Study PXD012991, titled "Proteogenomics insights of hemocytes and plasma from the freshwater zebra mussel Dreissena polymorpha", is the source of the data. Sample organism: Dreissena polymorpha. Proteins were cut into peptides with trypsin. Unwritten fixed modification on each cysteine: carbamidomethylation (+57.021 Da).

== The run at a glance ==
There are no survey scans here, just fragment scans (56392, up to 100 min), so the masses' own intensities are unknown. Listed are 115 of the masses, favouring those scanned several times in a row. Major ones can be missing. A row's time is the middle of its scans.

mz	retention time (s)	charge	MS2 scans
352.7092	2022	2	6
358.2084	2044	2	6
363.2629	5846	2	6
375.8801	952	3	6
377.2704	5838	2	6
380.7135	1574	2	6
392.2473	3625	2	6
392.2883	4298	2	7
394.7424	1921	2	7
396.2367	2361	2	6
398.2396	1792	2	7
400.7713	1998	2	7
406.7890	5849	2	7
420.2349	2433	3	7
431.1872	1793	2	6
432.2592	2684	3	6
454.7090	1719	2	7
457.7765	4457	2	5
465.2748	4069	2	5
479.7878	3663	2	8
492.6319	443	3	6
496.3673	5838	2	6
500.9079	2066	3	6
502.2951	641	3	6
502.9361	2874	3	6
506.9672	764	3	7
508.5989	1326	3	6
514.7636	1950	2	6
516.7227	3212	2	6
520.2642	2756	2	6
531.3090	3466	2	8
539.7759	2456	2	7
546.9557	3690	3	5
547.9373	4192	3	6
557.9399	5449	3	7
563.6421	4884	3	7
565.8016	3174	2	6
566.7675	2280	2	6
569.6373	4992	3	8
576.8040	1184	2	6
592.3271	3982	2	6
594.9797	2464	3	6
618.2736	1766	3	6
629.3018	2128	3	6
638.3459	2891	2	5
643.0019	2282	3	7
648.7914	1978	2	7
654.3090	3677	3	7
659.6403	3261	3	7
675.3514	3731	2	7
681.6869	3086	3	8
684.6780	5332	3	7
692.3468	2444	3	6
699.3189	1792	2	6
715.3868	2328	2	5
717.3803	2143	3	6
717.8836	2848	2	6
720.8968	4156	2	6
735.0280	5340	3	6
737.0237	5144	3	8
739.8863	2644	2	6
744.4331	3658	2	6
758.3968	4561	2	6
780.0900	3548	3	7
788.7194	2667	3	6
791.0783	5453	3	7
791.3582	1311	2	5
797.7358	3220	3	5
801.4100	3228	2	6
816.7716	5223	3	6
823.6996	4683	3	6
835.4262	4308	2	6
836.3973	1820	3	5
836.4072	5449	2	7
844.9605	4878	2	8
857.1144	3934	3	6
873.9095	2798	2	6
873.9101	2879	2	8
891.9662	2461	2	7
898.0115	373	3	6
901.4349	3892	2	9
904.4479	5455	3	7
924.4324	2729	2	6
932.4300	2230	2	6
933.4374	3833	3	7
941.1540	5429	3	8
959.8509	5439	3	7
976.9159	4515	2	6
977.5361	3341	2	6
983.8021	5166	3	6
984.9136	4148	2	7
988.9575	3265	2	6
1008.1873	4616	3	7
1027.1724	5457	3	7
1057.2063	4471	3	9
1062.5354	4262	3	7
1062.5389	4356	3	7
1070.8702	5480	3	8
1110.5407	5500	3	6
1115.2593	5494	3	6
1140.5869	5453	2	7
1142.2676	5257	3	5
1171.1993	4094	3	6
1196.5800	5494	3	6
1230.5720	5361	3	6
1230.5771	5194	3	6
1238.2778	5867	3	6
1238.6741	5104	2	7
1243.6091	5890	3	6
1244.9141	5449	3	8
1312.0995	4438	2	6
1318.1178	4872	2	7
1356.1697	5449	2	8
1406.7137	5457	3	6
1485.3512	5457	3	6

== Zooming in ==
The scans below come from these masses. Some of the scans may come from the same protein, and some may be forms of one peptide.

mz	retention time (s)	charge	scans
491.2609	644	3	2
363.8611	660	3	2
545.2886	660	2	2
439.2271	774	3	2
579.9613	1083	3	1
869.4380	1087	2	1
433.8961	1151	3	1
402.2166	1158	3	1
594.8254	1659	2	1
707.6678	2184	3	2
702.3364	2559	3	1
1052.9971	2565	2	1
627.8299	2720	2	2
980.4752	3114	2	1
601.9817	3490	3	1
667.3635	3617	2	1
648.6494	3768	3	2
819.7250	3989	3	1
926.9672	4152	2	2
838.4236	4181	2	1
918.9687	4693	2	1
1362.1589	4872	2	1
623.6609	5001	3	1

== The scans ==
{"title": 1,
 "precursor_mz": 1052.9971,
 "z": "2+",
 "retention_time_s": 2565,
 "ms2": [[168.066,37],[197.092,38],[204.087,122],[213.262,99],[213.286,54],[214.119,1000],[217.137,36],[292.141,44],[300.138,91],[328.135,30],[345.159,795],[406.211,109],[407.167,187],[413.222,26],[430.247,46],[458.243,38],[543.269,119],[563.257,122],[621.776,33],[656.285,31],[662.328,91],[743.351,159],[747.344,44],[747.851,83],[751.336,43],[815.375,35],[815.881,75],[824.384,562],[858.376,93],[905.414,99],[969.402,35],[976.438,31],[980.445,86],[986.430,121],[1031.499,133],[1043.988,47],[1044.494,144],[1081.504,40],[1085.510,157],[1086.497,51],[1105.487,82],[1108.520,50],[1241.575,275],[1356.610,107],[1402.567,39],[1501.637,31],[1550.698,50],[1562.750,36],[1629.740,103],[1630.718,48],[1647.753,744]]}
Peptide call: VNMIPGHDGVVQDAEHCVK (prob. 99%)
Protein: Propionyl-CoA carboxylase alpha chain, mitochondrial (DPMN_138067, A0A9D4JEA1)
Peak assignments: 197.092 b2-NH3+, 214.119 b2+, 292.141 int. PGH, 328.135 b3-NH3+, 345.159 b3+, 406.211 y3+, 407.167 int. PGHD, 430.247 a4+, 458.243 b4+, 543.269 y4+, 563.257 int. PGHDGV, 743.351 y6+, 747.344 y13++, 815.375 y15-H2O++, 824.384 y15++, 858.376 y7+, 969.402 y8-NH3+, 986.430 y8+, 1043.988 precursor-H2O++, 1044.494 precursor-NH3++, 1085.510 y9+, 1356.610 y12+, 1550.698 y14+, 1629.740 y15-H2O+, 1630.718 y15-NH3+, 1647.753 y15+

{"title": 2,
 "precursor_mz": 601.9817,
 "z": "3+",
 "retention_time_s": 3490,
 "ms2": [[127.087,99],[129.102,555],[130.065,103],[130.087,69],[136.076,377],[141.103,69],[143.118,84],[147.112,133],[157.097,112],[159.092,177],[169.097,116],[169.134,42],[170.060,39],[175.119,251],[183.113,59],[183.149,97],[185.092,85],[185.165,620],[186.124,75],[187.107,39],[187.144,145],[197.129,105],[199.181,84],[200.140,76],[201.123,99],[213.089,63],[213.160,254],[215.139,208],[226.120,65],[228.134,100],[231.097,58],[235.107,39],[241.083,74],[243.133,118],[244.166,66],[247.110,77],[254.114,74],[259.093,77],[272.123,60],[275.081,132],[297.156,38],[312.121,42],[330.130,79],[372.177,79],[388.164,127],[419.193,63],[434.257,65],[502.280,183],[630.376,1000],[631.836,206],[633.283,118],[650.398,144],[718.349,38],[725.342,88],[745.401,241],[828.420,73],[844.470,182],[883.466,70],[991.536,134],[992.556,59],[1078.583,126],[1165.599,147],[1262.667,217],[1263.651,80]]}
Peptide call: VLEEAPSSFVDPVMRK (prob. 99%)
Protein: Propionyl-CoA carboxylase alpha chain, mitochondrial (DPMN_138067, A0A9D4JEA1)
Peak assignments: 129.102 y1-H2O+, 130.087 y1-NH3+, 147.112 y1+, 185.165 a2+, 213.160 b2+, 254.114 int. PSS-H2O, 272.123 int. PSS, 312.121 int. EEA-H2O, 330.130 int. EEA, 372.177 int. LEE, 419.193 int. PSSF, 434.257 y3+, 630.376 y5+, 631.836 y11++, 745.401 y6+, 844.470 y7+, 991.536 y8+, 1078.583 y9+, 1165.599 y10+, 1262.667 y11+

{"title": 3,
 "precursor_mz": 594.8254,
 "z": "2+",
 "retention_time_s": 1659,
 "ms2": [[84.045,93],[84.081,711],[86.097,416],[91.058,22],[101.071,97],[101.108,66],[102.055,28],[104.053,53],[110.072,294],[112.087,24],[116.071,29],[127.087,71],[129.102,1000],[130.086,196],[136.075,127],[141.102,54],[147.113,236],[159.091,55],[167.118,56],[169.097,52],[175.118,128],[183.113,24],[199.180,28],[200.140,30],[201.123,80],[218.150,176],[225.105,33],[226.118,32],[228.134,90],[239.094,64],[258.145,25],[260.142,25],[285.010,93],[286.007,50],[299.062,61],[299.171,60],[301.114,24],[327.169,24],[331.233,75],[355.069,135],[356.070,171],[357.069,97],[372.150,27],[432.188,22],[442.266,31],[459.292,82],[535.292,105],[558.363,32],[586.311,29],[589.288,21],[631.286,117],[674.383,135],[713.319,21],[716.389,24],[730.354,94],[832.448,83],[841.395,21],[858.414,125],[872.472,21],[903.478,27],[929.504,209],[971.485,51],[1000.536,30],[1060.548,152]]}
Peptide call: KMGDQAVQLAK (prob. 99%)
Protein: Propionyl-CoA carboxylase alpha chain, mitochondrial (DPMN_138067, A0A9D4JEA1)
Peak assignments: 84.045 Q-NH3 immonium, 84.081 K-NH3 immonium, 86.097 L/I immonium, 101.071 Q immonium, 101.108 a1+, 104.053 M immonium, 129.102 y1-H2O+, 130.086 y1-NH3+, 147.113 y1+, 200.140 y2-H2O+, 201.123 y2-NH3+, 218.150 y2+, 260.142 b2+, 299.171 int. QAV, 301.114 int. GDQ, 331.233 y3+, 372.150 int. GDQA, 432.188 b4+, 442.266 y4-NH3+, 459.292 y4+, 558.363 y5+, 586.311 precursor-NH3++, 631.286 b6+, 730.354 b7+, 858.414 b8+, 929.504 y9+, 1060.548 y10+

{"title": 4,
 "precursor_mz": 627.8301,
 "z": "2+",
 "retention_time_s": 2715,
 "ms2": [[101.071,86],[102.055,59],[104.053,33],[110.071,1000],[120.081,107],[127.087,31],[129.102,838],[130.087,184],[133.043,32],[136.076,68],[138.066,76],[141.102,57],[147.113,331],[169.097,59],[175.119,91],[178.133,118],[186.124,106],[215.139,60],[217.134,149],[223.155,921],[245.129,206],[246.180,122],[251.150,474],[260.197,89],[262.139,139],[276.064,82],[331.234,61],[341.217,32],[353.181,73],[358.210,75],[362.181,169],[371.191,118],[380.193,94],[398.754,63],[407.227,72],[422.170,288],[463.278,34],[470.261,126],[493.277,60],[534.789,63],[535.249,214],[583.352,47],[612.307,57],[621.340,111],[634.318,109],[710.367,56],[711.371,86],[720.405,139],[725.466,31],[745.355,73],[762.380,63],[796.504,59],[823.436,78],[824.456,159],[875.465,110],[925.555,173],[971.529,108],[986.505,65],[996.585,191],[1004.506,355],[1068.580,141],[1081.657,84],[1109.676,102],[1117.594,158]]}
Peptide call: HIEIQVLCDK (prob. 99%)
Protein: Propionyl-CoA carboxylase alpha chain, mitochondrial (DPMN_138067, A0A9D4JEA1)
Peak assignments: 101.071 Q immonium, 102.055 E immonium, 110.071 H immonium, 129.102 y1-H2O+, 130.087 y1-NH3+, 133.043 C(cam) immonium, 147.113 y1+, 223.155 a2+, 251.150 b2+, 262.139 y2+, 276.064 int. CD, 341.217 int. IQV, 353.181 int. EIQ-H2O, 362.181 b3-H2O+, 371.191 int. EIQ, 380.193 b3+, 422.170 y3+, 470.261 int. EIQV, 493.277 b4+, 535.249 y4+, 621.340 b5+, 634.318 y5+, 720.405 b6+, 745.355 y6-NH3+, 762.380 y6+, 875.465 y7+, 986.505 y8-H2O+, 1004.506 y8+, 1117.594 y9+
Probably co-isolated: RIIAITGAEALK (2+), giving 260.197 y2+, 331.234 y3+, 725.466 b7+, 796.504 b8+, 996.585 b10+

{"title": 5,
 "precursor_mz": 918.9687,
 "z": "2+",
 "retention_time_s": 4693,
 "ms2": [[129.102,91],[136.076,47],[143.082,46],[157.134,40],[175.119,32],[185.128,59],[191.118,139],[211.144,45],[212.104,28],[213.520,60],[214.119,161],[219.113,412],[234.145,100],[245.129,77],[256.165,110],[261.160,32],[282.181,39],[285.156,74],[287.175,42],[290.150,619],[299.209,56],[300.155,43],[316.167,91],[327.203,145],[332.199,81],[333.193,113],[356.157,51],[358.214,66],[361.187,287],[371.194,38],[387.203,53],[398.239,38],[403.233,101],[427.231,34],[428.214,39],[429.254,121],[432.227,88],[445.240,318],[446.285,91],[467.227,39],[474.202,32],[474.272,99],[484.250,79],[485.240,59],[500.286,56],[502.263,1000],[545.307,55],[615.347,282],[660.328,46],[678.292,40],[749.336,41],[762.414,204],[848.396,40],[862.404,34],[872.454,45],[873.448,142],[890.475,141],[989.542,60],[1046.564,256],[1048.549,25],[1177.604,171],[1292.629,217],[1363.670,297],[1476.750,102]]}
Peptide call: FAAALADMGVQFIGPNSK (prob. 99%)
Protein: Propionyl-CoA carboxylase alpha chain, mitochondrial (DPMN_138067, A0A9D4JEA1)
Peak assignments: 129.102 y1-H2O+, 143.082 int. AA, 157.134 int. AL-CO, 185.128 int. AL, 191.118 a2+, 212.104 int. PN, 214.119 int. AAA, 219.113 b2+, 234.145 y2+, 256.165 int. AAL, 261.160 int. FI, 285.156 int. GVQ, 290.150 b3+, 300.155 int. LAD, 327.203 int. AAAL, 333.193 a4+, 356.157 int. GPNS, 361.187 b4+, 371.194 int. ALAD, 427.231 y4-H2O+, 428.214 y4-NH3+, 432.227 int. GVQF, 445.240 y4+, 474.272 b5+, 484.250 y5-H2O+, 485.240 y5-NH3+, 502.263 y5+, 545.307 b6+, 615.347 y6+, 762.414 y7+, 848.396 b9+, 873.448 y8-NH3+, 890.475 y8+, 989.542 y9+, 1046.564 y10+, 1177.604 y11+, 1292.629 y12+, 1363.670 y13+, 1476.750 y14+

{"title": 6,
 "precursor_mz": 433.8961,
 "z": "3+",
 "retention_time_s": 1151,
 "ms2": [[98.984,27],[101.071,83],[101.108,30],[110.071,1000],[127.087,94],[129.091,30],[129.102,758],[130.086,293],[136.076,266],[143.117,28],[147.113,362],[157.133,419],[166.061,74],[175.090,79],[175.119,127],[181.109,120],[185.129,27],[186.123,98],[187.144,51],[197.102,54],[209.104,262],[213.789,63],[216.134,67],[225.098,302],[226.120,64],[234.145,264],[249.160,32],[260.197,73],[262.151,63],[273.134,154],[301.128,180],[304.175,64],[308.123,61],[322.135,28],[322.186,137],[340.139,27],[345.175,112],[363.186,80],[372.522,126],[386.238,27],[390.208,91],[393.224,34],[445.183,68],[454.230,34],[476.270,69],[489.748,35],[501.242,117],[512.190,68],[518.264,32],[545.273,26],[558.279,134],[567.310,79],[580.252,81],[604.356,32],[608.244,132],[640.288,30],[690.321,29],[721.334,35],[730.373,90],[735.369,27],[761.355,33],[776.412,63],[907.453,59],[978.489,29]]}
Peptide call: AIHAMGDKIESK (prob. 99%)
Protein: Propionyl-CoA carboxylase alpha chain, mitochondrial (DPMN_138067, A0A9D4JEA1)
Peak assignments: 101.108 K immonium, 110.071 H immonium, 129.102 y1-H2O+, 130.086 y1-NH3+, 147.113 y1+, 157.133 a2+, 181.109 int. HA-CO, 185.129 b2+, 209.104 int. HA, 216.134 y2-H2O+, 234.145 y2+, 304.175 b3-H2O+, 322.186 b3+, 345.175 y3-H2O+, 363.186 y3+, 372.522 y10+++, 393.224 b4+, 454.230 y8++, 476.270 y4+, 489.748 y9++, 558.279 y10++, 776.412 y7+, 907.453 y8+, 978.489 y9+

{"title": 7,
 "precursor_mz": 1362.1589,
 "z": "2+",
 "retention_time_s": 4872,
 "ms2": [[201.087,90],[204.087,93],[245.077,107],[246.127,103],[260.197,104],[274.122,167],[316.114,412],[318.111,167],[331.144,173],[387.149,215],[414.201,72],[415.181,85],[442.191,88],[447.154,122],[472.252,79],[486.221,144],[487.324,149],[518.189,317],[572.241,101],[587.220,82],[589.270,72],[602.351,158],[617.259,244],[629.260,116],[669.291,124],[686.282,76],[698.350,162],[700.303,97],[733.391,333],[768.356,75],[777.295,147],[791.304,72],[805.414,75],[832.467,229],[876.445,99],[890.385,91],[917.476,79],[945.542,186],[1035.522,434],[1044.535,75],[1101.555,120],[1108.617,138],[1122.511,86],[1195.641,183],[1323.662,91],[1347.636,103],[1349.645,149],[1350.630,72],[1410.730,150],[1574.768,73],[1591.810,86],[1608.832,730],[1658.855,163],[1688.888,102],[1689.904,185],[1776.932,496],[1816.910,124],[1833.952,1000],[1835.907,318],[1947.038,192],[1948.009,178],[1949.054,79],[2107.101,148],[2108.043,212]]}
Peptide call: MADEAVCIGPAPTSQSYLVMDNILK (prob. 99%)
Protein: Propionyl-CoA carboxylase alpha chain, mitochondrial (DPMN_138067, A0A9D4JEA1)
Peak assignments: 201.087 int. EA, 245.077 int. DE, 246.127 int. CI-CO, 260.197 y2+, 274.122 int. CI, 316.114 int. ADE, 318.111 b3+, 331.144 int. AVC, 387.149 int. ADEA, 414.201 int. PTSQ, 415.181 int. DEAV, 447.154 b4+, 487.324 y4+, 518.189 b5+, 589.270 a6+, 602.351 y5+, 617.259 b6+, 733.391 y6+, 777.295 b7+, 832.467 y7+, 890.385 b8+, 917.476 y17++, 945.542 y8+, 1108.617 y9+, 1195.641 y10+, 1410.730 y12+, 1591.810 y14-NH3+, 1608.832 y14+, 1776.932 y16+, 1816.910 y17-NH3+, 1833.952 y17+, 1947.038 y18+

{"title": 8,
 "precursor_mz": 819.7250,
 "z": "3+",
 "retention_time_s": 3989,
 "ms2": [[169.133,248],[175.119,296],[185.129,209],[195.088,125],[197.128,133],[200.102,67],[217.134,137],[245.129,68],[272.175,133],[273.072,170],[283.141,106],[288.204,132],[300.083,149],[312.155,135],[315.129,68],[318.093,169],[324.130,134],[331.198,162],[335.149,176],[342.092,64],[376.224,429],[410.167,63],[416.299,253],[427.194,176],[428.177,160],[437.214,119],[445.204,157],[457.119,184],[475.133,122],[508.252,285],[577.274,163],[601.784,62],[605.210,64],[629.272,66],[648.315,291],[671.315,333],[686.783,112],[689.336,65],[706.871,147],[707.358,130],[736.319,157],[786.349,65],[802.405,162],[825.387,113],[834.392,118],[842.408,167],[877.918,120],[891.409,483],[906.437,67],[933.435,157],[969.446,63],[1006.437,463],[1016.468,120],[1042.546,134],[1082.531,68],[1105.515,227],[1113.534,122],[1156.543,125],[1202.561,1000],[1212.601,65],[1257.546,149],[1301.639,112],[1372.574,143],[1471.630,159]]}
Peptide call: GHELAYK[Carbamyl]QADVPVDGWALECR (prob. 90%)
Protein: Propionyl-CoA carboxylase alpha chain, mitochondrial (DPMN_138067, A0A9D4JEA1)
Peak assignments: 169.133 int. VP-CO, 175.119 y1+, 185.129 int. LA, 195.088 b2+, 197.128 int. VP, 200.102 int. QA, 312.155 int. DVP, 315.129 int. QAD, 324.130 b3+, 335.149 y2+, 437.214 b4+, 508.252 b5+, 577.274 y4+, 601.784 y10++, 648.315 y5+, 671.315 b6+, 825.387 b7-NH3+, 834.392 y6+, 842.408 b7+, 891.409 y7+, 1006.437 y8+, 1105.515 y9+, 1156.543 b10+, 1202.561 y10+, 1301.639 y11+

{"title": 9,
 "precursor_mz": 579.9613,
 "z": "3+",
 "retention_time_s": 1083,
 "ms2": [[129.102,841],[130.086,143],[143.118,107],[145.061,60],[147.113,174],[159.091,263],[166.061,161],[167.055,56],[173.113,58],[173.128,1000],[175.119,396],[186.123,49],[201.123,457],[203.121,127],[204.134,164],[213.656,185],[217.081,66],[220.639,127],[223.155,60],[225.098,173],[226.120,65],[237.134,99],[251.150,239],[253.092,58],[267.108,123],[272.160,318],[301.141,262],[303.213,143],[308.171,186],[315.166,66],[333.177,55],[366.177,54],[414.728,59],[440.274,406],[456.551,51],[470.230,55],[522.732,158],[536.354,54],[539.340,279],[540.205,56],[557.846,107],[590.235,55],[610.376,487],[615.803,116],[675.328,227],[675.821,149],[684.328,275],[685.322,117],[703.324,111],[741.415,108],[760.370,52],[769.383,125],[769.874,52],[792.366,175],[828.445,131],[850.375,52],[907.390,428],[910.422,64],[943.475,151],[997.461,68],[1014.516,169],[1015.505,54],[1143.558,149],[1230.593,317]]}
Peptide call: TVAVHSEADSMAVHKR (prob. 99%)
Protein: Propionyl-CoA carboxylase alpha chain, mitochondrial (DPMN_138067, A0A9D4JEA1)
Peak assignments: 173.128 a2+, 175.119 y1+, 201.123 b2+, 217.081 int. SE, 220.639 y3++, 225.098 int. HS, 237.134 int. VH, 272.160 b3+, 303.213 y2+, 308.171 int. AVH, 414.728 y7++, 440.274 y3+, 539.340 y4+, 610.376 y5+, 615.803 y11++, 675.328 y12-H2O++, 675.821 y12-NH3++, 684.328 y12++, 741.415 y6+, 760.370 y14-H2O++, 769.383 y14++, 828.445 y7+, 910.422 b9+, 943.475 y8+, 997.461 b10+, 1014.516 y9+, 1143.558 y10+, 1230.593 y11+

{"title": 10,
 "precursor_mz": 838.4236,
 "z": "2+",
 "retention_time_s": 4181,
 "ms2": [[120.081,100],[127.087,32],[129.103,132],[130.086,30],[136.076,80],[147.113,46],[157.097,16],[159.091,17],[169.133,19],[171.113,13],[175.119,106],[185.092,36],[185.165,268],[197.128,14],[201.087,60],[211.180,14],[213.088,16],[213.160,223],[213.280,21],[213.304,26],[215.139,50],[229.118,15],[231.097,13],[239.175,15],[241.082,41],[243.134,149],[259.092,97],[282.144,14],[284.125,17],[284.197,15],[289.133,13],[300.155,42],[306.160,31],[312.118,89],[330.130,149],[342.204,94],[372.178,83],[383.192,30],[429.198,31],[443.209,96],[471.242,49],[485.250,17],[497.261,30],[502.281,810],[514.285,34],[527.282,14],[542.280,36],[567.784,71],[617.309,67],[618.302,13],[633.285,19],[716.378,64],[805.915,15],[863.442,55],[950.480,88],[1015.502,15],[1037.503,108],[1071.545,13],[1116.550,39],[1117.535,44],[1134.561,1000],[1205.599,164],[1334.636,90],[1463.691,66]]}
Against scan 2, the neutral mass is about 128.09 Da lighter. The peaks in common include that scan's b2+. Moved by the same mass: scan 2's y3+ to 306.160 (y2+ here), y5+ to 502.281 (y4+ here), y6+ to 617.309 (y5+ here), y7+ to 716.378 (y6+ here), y8+ to 863.442 (y7+ here).
Peptide call: VLEEAPSSFVDPVMR (prob. 99%)
Protein: Propionyl-CoA carboxylase alpha chain, mitochondrial (DPMN_138067, A0A9D4JEA1)
Peak assignments: 120.081 F immonium, 157.097 int. PS-CO, 169.133 int. PV-CO, 175.119 y1+, 185.092 int. PS, 185.165 a2+, 197.128 int. PV, 201.087 int. EA, 213.088 int. DP, 213.160 b2+, 215.139 int. LE-CO, 231.097 int. EE-CO, 241.082 int. EE-H2O, 243.134 int. LE, 259.092 int. EE, 289.133 y2-NH3+, 306.160 y2+, 312.118 int. EEA-H2O, 330.130 int. EEA, 342.204 b3+, 372.178 int. LEE, 471.242 b4+, 485.250 y4-NH3+, 502.281 y4+, 514.285 a5+, 542.280 b5+, 567.784 y10++, 617.309 y5+, 633.285 int. PSSFVD, 716.378 y6+, 863.442 y7+, 950.480 y8+, 1037.503 y9+, 1116.550 y10-H2O+, 1117.535 y10-NH3+, 1134.561 y10+, 1205.599 y11+, 1334.636 y12+, 1463.691 y13+

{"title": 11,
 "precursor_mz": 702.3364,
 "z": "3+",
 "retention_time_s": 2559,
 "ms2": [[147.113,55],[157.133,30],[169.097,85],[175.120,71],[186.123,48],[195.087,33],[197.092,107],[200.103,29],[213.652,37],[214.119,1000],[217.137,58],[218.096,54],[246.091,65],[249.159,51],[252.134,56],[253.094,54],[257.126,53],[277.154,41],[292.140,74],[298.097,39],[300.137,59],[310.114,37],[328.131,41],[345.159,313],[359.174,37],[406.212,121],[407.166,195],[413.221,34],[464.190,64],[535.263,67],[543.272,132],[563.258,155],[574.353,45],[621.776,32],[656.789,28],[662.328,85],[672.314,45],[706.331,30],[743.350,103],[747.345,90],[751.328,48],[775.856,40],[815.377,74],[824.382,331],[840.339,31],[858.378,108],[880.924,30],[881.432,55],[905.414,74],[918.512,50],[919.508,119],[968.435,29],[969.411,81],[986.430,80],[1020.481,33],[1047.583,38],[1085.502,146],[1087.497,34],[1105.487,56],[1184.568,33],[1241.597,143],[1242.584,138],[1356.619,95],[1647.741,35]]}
Same neutral mass as scan 1, in a different charge state and at about the same time. Shared peaks include that scan's y6+, y7+, y8+, y9+, y12+, y13++, y15+ and y15++.
Peptide call: VNMIPGHDGVVQDAEHCVK (prob. 99%)
Protein: Propionyl-CoA carboxylase alpha chain, mitochondrial (DPMN_138067, A0A9D4JEA1)
Peak assignments: 147.113 y1+, 186.123 a2+, 195.087 int. GH, 197.092 b2-NH3+, 214.119 b2+, 218.096 int. NM-CO, 246.091 int. NM, 253.094 int. HD, 292.140 int. PGH, 298.097 int. HC, 310.114 int. GHD, 328.131 b3-NH3+, 345.159 b3+, 359.174 int. NMI, 406.212 y3+, 407.166 int. PGHD, 464.190 int. PGHDG, 543.272 y4+, 563.258 int. PGHDGV, 672.314 y5+, 743.350 y6+, 747.345 y13++, 775.856 y14++, 815.377 y15-H2O++, 824.382 y15++, 858.378 y7+, 880.924 y16++, 881.432 y16++ M+1, 968.435 y8-H2O+, 969.411 y8-NH3+, 986.430 y8+, 1085.502 y9+, 1184.568 y10+, 1241.597 y11+, 1356.619 y12+, 1647.741 y15+

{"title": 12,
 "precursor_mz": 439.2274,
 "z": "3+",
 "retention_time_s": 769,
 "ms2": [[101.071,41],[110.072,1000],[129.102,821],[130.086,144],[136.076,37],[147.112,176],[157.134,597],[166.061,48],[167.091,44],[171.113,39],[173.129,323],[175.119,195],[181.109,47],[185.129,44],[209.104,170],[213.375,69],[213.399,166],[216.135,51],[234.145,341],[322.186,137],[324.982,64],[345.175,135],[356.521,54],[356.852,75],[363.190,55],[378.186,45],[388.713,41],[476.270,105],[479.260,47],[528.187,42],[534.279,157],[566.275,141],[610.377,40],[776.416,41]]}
Relative to scan 6, this peptide measures about 15.99 Da heavier. Shared peaks include that scan's b2+, b3+, y1+, y2+, y3+, y4+ and y7+. Moved by the same mass, divided by the ion's charge: scan 6's y10++ to 566.275.
Peptide call: AIHAM[Oxidation]GDKIESK (prob. 99%)
Protein: Propionyl-CoA carboxylase alpha chain, mitochondrial (DPMN_138067, A0A9D4JEA1)
Peak assignments: 110.072 H immonium, 129.102 y1-H2O+, 130.086 y1-NH3+, 147.112 y1+, 157.134 a2+, 181.109 int. HA-CO, 185.129 b2+, 209.104 int. HA, 216.135 y2-H2O+, 234.145 y2+, 322.186 b3+, 345.175 y3-H2O+, 363.190 y3+, 388.713 y7++, 476.270 y4+, 534.279 y10-CH4SO++, 566.275 y10++, 776.416 y7+

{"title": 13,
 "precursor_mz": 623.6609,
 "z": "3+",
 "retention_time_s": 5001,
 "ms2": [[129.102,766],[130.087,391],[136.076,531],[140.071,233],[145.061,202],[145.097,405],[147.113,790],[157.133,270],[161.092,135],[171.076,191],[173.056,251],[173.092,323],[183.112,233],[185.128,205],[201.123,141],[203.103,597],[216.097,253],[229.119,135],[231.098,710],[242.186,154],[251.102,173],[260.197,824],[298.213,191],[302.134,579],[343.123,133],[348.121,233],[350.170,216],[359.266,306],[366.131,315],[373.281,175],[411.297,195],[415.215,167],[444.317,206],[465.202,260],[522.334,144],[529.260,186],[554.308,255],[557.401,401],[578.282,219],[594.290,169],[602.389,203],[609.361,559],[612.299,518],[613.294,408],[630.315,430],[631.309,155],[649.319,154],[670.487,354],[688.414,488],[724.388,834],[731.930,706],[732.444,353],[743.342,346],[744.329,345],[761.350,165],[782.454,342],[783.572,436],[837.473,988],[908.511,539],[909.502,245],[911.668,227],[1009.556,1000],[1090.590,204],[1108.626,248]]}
Peptide call: TEALNTMVTALDSYVIK (prob. 99%)
Protein: Propionyl-CoA carboxylase alpha chain, mitochondrial (DPMN_138067, A0A9D4JEA1)
Peak assignments: 129.102 y1-H2O+, 130.087 y1-NH3+, 136.076 Y immonium, 145.097 int. TA-CO, 147.113 y1+, 157.133 int. AL-CO, 173.092 int. TA, 183.112 int. VT-H2O, 185.128 int. AL, 201.123 int. VT, 203.103 a2+, 216.097 int. NT, 229.119 int. LD, 231.098 b2+, 242.186 y2-H2O+, 251.102 int. SY, 260.197 y2+, 302.134 b3+, 348.121 int. DSY-H2O, 350.170 int. SYV, 359.266 y3+, 366.131 int. DSY, 415.215 b4+, 522.334 y4+, 529.260 b5+, 609.361 y5+, 612.299 b6-H2O+, 630.315 b6+, 724.388 y6+, 743.342 b7-H2O+, 744.329 b7-NH3+, 761.350 b7+, 837.473 y7+, 908.511 y8+, 1009.556 y9+, 1108.626 y10+

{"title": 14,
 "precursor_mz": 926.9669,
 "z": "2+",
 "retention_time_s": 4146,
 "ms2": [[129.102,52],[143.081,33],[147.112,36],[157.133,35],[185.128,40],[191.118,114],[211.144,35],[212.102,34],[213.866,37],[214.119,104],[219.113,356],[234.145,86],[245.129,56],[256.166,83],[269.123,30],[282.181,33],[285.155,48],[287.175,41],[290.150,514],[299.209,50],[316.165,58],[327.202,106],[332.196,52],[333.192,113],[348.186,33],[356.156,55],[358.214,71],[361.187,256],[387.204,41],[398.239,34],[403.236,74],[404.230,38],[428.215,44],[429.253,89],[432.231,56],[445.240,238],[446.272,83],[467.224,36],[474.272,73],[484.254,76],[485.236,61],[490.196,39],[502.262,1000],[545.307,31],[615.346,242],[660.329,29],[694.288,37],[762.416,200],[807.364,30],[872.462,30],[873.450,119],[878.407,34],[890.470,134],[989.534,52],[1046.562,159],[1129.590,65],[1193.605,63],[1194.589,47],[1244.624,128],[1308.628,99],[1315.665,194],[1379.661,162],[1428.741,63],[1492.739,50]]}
Relative to scan 5, this peptide measures about 16.00 Da heavier. Recurring here: that scan's y2+, y4+, y5+, y6+, y7+, y8+, y9+ and y10+. Shifted by that mass: scan 5's y11+ to 1193.605, y12+ to 1308.628, y13+ to 1379.661, y14+ to 1492.739.
Peptide call: FAAALADM[Oxidation]GVQFIGPNSK (prob. 99%)
Protein: Propionyl-CoA carboxylase alpha chain, mitochondrial (DPMN_138067, A0A9D4JEA1)
Peak assignments: 129.102 y1-H2O+, 143.081 int. AA, 147.112 y1+, 157.133 int. AL-CO, 185.128 int. AL, 191.118 a2+, 212.102 int. PN, 214.119 int. AAA, 219.113 b2+, 234.145 y2+, 256.166 int. AAL, 269.123 int. GPN, 285.155 int. GVQ, 290.150 b3+, 327.202 int. AAAL, 333.192 a4+, 348.186 y3+, 356.156 int. GPNS, 361.187 b4+, 428.215 y4-NH3+, 445.240 y4+, 446.272 a5+, 474.272 b5+, 484.254 y5-H2O+, 485.236 y5-NH3+, 502.262 y5+, 545.307 b6+, 615.346 y6+, 660.329 b7+, 762.416 y7+, 807.364 b8+, 872.462 y8-H2O+, 873.450 y8-NH3+, 890.470 y8+, 989.534 y9+, 1046.562 y10+, 1193.605 y11+, 1244.624 y12-CH4SO+, 1308.628 y12+, 1315.665 y13-CH4SO+, 1379.661 y13+, 1428.741 y14-CH4SO+, 1492.739 y14+

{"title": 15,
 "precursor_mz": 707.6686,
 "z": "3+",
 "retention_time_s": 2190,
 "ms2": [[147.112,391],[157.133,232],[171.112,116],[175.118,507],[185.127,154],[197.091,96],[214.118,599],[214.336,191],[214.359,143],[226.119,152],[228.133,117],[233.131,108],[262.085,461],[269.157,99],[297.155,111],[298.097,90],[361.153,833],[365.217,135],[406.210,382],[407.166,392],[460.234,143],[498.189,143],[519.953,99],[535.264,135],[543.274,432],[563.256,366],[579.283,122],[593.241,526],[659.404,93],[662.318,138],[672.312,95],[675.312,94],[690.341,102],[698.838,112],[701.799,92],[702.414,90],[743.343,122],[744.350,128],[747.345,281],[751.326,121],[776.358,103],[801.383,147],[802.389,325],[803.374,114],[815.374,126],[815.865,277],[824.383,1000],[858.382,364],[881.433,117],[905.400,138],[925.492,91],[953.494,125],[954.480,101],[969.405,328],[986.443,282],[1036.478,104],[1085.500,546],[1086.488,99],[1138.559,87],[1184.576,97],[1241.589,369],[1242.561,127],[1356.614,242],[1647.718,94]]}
Compared with scan 11, the neutral mass is about 16.00 Da heavier. Shared peaks include that scan's y7+, y8+, y9+, y10+, y11+, y12+, y13++ and y15++. Moved by the same mass: scan 11's b3+ to 361.153.
Peptide call: VNM[Oxidation]IPGHDGVVQDAEHCVK (prob. 99%)
Protein: Propionyl-CoA carboxylase alpha chain, mitochondrial (DPMN_138067, A0A9D4JEA1)
Peak assignments: 147.112 y1+, 197.091 b2-NH3+, 214.118 b2+, 228.133 int. VQ, 262.085 int. NM[Oxidation], 297.155 b3-CH4SO+, 298.097 int. HC, 361.153 b3+, 406.210 y3+, 407.166 int. PGHD, 543.274 y4+, 563.256 int. PGHDGV, 672.312 y5+, 743.343 y6+, 747.345 y13++, 815.374 y15-H2O++, 815.865 y15-NH3++, 824.383 y15++, 858.382 y7+, 969.405 y8-NH3+, 986.443 y8+, 1036.478 b10+, 1085.500 y9+, 1184.576 y10+, 1241.589 y11+, 1356.614 y12+

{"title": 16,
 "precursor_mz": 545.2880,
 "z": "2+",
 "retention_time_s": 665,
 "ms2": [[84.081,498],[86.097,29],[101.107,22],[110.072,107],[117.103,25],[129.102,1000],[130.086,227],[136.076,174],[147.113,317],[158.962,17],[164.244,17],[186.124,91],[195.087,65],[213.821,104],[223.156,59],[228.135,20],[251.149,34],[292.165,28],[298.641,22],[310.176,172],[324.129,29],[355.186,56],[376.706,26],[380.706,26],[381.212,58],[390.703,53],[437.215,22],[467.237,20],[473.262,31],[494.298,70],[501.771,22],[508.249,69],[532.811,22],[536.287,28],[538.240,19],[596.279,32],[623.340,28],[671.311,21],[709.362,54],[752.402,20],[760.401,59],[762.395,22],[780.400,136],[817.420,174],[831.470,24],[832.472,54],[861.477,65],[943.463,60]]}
Peptide call: SGKGHELAYK (prob. 99%)
Protein: Propionyl-CoA carboxylase alpha chain, mitochondrial (DPMN_138067, A0A9D4JEA1)
Peak assignments: 84.081 K-NH3 immonium, 86.097 L/I immonium, 101.107 K immonium, 110.072 H immonium, 129.102 y1-H2O+, 130.086 y1-NH3+, 136.076 Y immonium, 147.113 y1+, 186.124 int. GK, 195.087 int. GH, 292.165 y2-H2O+, 298.641 b6++, 310.176 y2+, 324.129 int. GHE, 355.186 b7++, 380.706 y6++, 381.212 y3+, 390.703 b8++, 437.215 int. GHEL, 467.237 b5+, 473.262 y8++, 494.298 y4+, 501.771 y9++, 536.287 precursor-H2O++, 596.279 b6+, 623.340 y5+, 709.362 b7+, 752.402 a8+, 760.401 y6+, 762.395 b8-H2O+, 780.400 b8+, 817.420 y7+, 943.463 b9+

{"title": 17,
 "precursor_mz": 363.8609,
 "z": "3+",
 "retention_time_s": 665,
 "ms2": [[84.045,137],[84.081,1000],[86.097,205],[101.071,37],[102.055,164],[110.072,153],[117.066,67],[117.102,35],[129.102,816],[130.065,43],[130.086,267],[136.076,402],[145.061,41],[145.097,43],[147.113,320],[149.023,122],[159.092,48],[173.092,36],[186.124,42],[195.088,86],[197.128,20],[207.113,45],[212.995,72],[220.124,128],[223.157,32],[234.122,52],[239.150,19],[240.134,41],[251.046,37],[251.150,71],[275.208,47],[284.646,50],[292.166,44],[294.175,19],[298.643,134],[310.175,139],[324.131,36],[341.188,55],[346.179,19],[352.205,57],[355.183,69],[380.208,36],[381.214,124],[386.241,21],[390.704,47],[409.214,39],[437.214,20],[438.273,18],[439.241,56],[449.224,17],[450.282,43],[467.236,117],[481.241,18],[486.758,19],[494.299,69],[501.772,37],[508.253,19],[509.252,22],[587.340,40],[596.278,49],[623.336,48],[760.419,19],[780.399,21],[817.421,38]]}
Same neutral mass as scan 16, at another charge and at about the same time. Recurring here: that scan's b8++, y1+, y2+, y3+, y4+, y5+, y7+ and y9++.
Peptide call: SGKGHELAYK (prob. 99%)
Protein: Propionyl-CoA carboxylase alpha chain, mitochondrial (DPMN_138067, A0A9D4JEA1)
Peak assignments: 84.045 E-H2O immonium, 84.081 K-NH3 immonium, 86.097 L/I immonium, 102.055 E immonium, 110.072 H immonium, 117.066 a2+, 129.102 y1-H2O+, 130.086 y1-NH3+, 136.076 Y immonium, 145.061 b2+, 147.113 y1+, 234.122 b5++, 292.166 y2-H2O+, 298.643 b6++, 310.175 y2+, 324.131 int. GHE, 346.179 b7-H2O++, 355.183 b7++, 381.214 y3+, 390.704 b8++, 409.214 y7++, 437.214 int. GHEL, 439.241 a5+, 449.224 b5-H2O+, 467.236 b5+, 494.299 y4+, 501.772 y9++, 596.278 b6+, 623.336 y5+, 780.399 b8+, 817.421 y7+

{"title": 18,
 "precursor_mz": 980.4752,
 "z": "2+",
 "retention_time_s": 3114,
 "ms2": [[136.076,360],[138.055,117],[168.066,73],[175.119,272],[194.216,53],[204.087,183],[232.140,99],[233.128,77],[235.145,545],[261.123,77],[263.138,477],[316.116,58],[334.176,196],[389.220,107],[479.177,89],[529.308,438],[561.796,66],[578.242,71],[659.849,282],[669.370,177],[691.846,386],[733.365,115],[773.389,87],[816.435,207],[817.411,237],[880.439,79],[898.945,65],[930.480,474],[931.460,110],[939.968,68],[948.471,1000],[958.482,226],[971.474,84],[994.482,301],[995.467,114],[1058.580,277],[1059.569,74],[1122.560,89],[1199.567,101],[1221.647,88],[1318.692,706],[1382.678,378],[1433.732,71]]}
Peptide call: VYAEDPYKNFGM[Oxidation]PSIGR (prob. 90%)
Protein: Propionyl-CoA carboxylase alpha chain, mitochondrial (DPMN_138067, A0A9D4JEA1)
Peak assignments: 136.076 Y immonium, 175.119 y1+, 232.140 y2+, 233.128 int. PY-CO, 235.145 a2+, 261.123 int. PY, 263.138 b2+, 316.116 int. AED, 334.176 b3+, 389.220 int. PYK, 479.177 int. YAED, 529.308 y5+, 561.796 y10++, 578.242 b5+, 659.849 y12-CH4SO++, 669.370 y7-CH4SO+, 691.846 y12++, 733.365 y7+, 816.435 y8-CH4SO+, 880.439 y8+, 930.480 y9-CH4SO+, 948.471 precursor-CH4SO++, 971.474 precursor-H2O++, 994.482 y9+, 1122.560 y10+, 1318.692 y12-CH4SO+, 1382.678 y12+

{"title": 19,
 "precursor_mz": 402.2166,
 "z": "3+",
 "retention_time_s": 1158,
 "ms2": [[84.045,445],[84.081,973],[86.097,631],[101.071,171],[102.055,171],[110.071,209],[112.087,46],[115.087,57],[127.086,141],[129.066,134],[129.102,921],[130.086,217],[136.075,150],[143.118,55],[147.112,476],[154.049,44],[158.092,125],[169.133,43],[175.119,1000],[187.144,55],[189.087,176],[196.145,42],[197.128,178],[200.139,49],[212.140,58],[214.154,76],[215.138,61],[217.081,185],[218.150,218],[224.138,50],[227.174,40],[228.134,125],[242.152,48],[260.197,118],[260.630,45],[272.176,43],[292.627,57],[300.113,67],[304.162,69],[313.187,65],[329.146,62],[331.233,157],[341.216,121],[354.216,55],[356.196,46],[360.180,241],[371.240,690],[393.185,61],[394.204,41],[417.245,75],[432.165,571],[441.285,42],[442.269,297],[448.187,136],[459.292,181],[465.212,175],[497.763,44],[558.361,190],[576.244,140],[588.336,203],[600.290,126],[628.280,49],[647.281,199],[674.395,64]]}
Against scan 3, this peptide measures about 15.99 Da heavier. Shared peaks include scan 3's y1+, y2+, y3+, y4+ and y5+. Shifted by that mass: scan 3's b4+ to 448.187, b6+ to 647.281.
Peptide call: KM[Oxidation]GDQAVQLAK (prob. 99%)
Protein: Propionyl-CoA carboxylase alpha chain, mitochondrial (DPMN_138067, A0A9D4JEA1)
Peak assignments: 84.045 Q-NH3 immonium, 84.081 K-NH3 immonium, 86.097 L/I immonium, 101.071 Q immonium, 129.102 y1-H2O+, 130.086 y1-NH3+, 147.112 y1+, 200.139 y2-H2O+, 212.140 b2-CH4SO+, 218.150 y2+, 313.187 int. QLA, 331.233 y3+, 341.216 int. VQL, 441.285 y4-H2O+, 442.269 y4-NH3+, 448.187 b4+, 459.292 y4+, 558.361 y5+, 576.244 b5+, 647.281 b6+

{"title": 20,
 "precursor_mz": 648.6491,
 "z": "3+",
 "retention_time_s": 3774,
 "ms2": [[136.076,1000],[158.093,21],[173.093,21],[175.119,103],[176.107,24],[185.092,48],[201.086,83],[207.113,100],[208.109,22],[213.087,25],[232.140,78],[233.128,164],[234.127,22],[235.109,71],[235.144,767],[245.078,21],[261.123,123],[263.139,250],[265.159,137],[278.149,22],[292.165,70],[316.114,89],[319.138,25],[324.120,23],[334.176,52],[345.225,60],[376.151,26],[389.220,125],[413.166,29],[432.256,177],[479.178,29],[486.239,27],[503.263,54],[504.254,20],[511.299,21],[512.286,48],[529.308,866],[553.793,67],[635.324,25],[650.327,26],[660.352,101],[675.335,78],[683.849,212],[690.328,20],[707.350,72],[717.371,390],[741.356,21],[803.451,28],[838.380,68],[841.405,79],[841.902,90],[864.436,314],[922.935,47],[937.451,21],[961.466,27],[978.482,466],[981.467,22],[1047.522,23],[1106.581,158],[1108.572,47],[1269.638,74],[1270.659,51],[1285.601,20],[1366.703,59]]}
Against scan 18, the neutral mass is about 16.01 Da lighter. The peaks in common include scan 18's b2+, b3+, y1+, y2+ and y5+. Shifted by that mass, divided by the ion's charge: that scan's y7+ to 717.371, y8+ to 864.436, y9+ to 978.482, y10++ to 553.793, y12++ to 683.849.
Peptide call: VYAEDPYKNFGMPSIGR (prob. 99%)
Protein: Propionyl-CoA carboxylase alpha chain, mitochondrial (DPMN_138067, A0A9D4JEA1)
Peak assignments: 136.076 Y immonium, 158.093 y1-NH3+, 173.093 int. AE-CO, 175.119 y1+, 185.092 int. PS, 201.086 int. AE, 207.113 int. YA-CO, 213.087 int. DP, 232.140 y2+, 233.128 int. PY-CO, 235.109 int. YA, 235.144 a2+, 245.078 int. ED, 261.123 int. PY, 263.139 b2+, 265.159 y5++, 292.165 int. YK, 316.114 int. AED, 319.138 int. NFG, 334.176 b3+, 345.225 y3+, 376.151 int. DPY, 389.220 int. PYK, 413.166 int. AEDP, 432.256 y4+, 479.178 int. YAED, 503.263 int. PYKN, 511.299 y5-H2O+, 512.286 y5-NH3+, 529.308 y5+, 553.793 y10++, 635.324 y11++, 650.327 int. PYKNF, 660.352 y6+, 675.335 y12-NH3++, 683.849 y12++, 707.350 int. PYKNFG, 717.371 y7+, 741.356 y13++, 841.405 y15++, 841.902 y15++ M+1, 864.436 y8+, 922.935 y16++, 961.466 y9-NH3+, 978.482 y9+, 1106.581 y10+, 1269.638 y11+, 1366.703 y12+

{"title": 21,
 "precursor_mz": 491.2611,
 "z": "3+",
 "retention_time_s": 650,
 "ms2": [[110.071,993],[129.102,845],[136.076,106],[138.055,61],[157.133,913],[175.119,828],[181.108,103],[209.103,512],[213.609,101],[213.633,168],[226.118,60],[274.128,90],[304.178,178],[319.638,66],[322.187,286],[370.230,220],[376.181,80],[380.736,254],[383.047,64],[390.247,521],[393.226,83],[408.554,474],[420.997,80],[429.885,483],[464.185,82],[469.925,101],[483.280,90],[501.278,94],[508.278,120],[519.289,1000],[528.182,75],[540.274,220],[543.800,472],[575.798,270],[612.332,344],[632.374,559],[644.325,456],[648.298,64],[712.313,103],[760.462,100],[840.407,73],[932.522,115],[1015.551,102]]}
Against scan 12, the neutral mass is about 156.10 Da heavier. Recurring here: scan 12's b3+. Shifted by that mass, divided by the ion's charge: scan 12's y2+ to 390.247 (y3+ here), y3+ to 519.289 (y4+ here), y4+ to 632.374 (y5+ here), y7+ to 932.522 (y8+ here), y10++ to 644.325 (y11++ here).
Peptide call: AIHAM[Oxidation]GDKIESKR (prob. 99%)
Protein: Propionyl-CoA carboxylase alpha chain, mitochondrial (DPMN_138067, A0A9D4JEA1)
Peak assignments: 110.071 H immonium, 157.133 a2+, 175.119 y1+, 181.108 int. HA-CO, 209.103 int. HA, 304.178 b3-H2O+, 322.187 b3+, 380.736 y6++, 390.247 y3+, 393.226 b4+, 429.885 y11+++, 469.925 precursor-CH4SO+++, 501.278 y4-H2O+, 508.278 y9-CH4SO++, 519.289 y4+, 540.274 y9++, 543.800 y10-CH4SO++, 575.798 y10++, 612.332 y11-CH4SO++, 632.374 y5+, 644.325 y11++, 712.313 b7+, 760.462 y6+, 840.407 b8+, 932.522 y8+, 1015.551 y9-CH4SO+

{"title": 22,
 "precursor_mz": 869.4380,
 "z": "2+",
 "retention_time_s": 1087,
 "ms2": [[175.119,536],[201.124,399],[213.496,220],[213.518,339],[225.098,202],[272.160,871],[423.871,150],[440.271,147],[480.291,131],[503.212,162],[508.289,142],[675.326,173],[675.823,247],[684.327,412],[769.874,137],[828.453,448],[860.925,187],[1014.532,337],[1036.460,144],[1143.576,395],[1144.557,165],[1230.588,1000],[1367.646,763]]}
Same neutral mass as scan 9, in a different charge state and at about the same time. Shared peaks include scan 9's b3+, y1+, y3+, y7+, y9+, y10+, y11+ and y12++.
Peptide call: TVAVHSEADSMAVHKR (prob. 99%)
Protein: Propionyl-CoA carboxylase alpha chain, mitochondrial (DPMN_138067, A0A9D4JEA1)
Peak assignments: 175.119 y1+, 201.124 b2+, 225.098 int. HS, 272.160 b3+, 440.271 y3+, 480.291 a5+, 508.289 b5+, 675.326 y12-H2O++, 675.823 y12-NH3++, 684.327 y12++, 828.453 y7+, 860.925 precursor-NH3++, 1014.532 y9+, 1143.576 y10+, 1230.588 y11+, 1367.646 y12+

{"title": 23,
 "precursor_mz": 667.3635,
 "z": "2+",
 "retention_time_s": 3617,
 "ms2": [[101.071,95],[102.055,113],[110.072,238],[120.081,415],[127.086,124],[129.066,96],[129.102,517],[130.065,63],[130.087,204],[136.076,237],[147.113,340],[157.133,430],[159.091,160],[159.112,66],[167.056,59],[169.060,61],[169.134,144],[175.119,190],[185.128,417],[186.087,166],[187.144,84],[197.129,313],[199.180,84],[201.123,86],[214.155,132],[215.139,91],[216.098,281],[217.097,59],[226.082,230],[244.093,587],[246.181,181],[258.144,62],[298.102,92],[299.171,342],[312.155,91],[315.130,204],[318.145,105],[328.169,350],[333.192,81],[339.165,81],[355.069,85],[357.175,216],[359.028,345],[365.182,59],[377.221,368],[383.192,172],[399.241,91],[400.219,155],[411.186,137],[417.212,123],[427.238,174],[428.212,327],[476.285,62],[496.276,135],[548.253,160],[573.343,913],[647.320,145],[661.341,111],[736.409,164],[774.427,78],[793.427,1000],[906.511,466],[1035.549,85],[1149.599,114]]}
Peptide call: LANEIGYPVMVK (prob. 99%)
Protein: Propionyl-CoA carboxylase alpha chain, mitochondrial (DPMN_138067, A0A9D4JEA1)
Peak assignments: 102.055 E immonium, 129.102 y1-H2O+, 130.087 y1-NH3+, 136.076 Y immonium, 147.113 y1+, 157.133 a2+, 169.134 int. PV-CO, 185.128 b2+, 186.087 int. AN, 197.129 int. PV, 216.098 int. NE-CO, 226.082 int. NE-H2O, 244.093 int. NE, 246.181 y2+, 299.171 b3+, 315.130 int. ANE, 318.145 int. GYP, 328.169 int. PVM, 339.165 int. NEI-H2O, 357.175 int. NEI, 377.221 y3+, 400.219 a4+, 411.186 b4-NH3+, 417.212 int. GYPV, 427.238 int. PVMV, 428.212 b4+, 476.285 y4+, 573.343 y5+, 736.409 y6+, 793.427 y7+, 906.511 y8+, 1035.549 y9+, 1149.599 y10+

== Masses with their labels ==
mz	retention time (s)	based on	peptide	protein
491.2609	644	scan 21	AIHAM[Oxidation]GDKIESKR	Propionyl-CoA carboxylase alpha chain, mitochondrial (A0A9D4JEA1)
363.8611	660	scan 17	SGKGHELAYK	Propionyl-CoA carboxylase alpha chain, mitochondrial (A0A9D4JEA1)
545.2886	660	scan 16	SGKGHELAYK	Propionyl-CoA carboxylase alpha chain, mitochondrial (A0A9D4JEA1)
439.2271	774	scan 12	AIHAM[Oxidation]GDKIESK	Propionyl-CoA carboxylase alpha chain, mitochondrial (A0A9D4JEA1)
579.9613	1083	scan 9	TVAVHSEADSMAVHKR	Propionyl-CoA carboxylase alpha chain, mitochondrial (A0A9D4JEA1)
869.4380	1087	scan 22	TVAVHSEADSMAVHKR	Propionyl-CoA carboxylase alpha chain, mitochondrial (A0A9D4JEA1)
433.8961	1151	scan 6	AIHAMGDKIESK	Propionyl-CoA carboxylase alpha chain, mitochondrial (A0A9D4JEA1)
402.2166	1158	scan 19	KM[Oxidation]GDQAVQLAK	Propionyl-CoA carboxylase alpha chain, mitochondrial (A0A9D4JEA1)
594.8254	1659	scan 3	KMGDQAVQLAK	Propionyl-CoA carboxylase alpha chain, mitochondrial (A0A9D4JEA1)
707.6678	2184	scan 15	VNM[Oxidation]IPGHDGVVQDAEHCVK	Propionyl-CoA carboxylase alpha chain, mitochondrial (A0A9D4JEA1)
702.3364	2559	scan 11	VNMIPGHDGVVQDAEHCVK	Propionyl-CoA carboxylase alpha chain, mitochondrial (A0A9D4JEA1)
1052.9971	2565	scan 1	VNMIPGHDGVVQDAEHCVK	Propionyl-CoA carboxylase alpha chain, mitochondrial (A0A9D4JEA1)
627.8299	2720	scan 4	HIEIQVLCDK	Propionyl-CoA carboxylase alpha chain, mitochondrial (A0A9D4JEA1)
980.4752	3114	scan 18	VYAEDPYKNFGM[Oxidation]PSIGR	Propionyl-CoA carboxylase alpha chain, mitochondrial (A0A9D4JEA1)
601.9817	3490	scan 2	VLEEAPSSFVDPVMRK	Propionyl-CoA carboxylase alpha chain, mitochondrial (A0A9D4JEA1)
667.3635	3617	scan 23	LANEIGYPVMVK	Propionyl-CoA carboxylase alpha chain, mitochondrial (A0A9D4JEA1)
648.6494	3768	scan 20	VYAEDPYKNFGMPSIGR	Propionyl-CoA carboxylase alpha chain, mitochondrial (A0A9D4JEA1)
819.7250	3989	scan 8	GHELAYK[Carbamyl]QADVPVDGWALECR	Propionyl-CoA carboxylase alpha chain, mitochondrial (A0A9D4JEA1)
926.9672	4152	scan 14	FAAALADM[Oxidation]GVQFIGPNSK	Propionyl-CoA carboxylase alpha chain, mitochondrial (A0A9D4JEA1)
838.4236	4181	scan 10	VLEEAPSSFVDPVMR	Propionyl-CoA carboxylase alpha chain, mitochondrial (A0A9D4JEA1)
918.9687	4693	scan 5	FAAALADMGVQFIGPNSK	Propionyl-CoA carboxylase alpha chain, mitochondrial (A0A9D4JEA1)
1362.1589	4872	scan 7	MADEAVCIGPAPTSQSYLVMDNILK	Propionyl-CoA carboxylase alpha chain, mitochondrial (A0A9D4JEA1)
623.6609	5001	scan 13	TEALNTMVTALDSYVIK	Propionyl-CoA carboxylase alpha chain, mitochondrial (A0A9D4JEA1)

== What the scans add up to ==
- Scans 1, 2, 3, 4, 5, 6, 7, 8, 9, 10, 11, 12, 13, 14, 15, 16, 17, 18, 19, 20, 21, 22 and 23: 15 peptides of Propionyl-CoA carboxylase alpha chain, mitochondrial (DPMN_138067, A0A9D4JEA1). These scans cover residues 60-100, 123-153, 160-190, 240-249, 270-296, 347-387 and 431-447 of its 699 residues.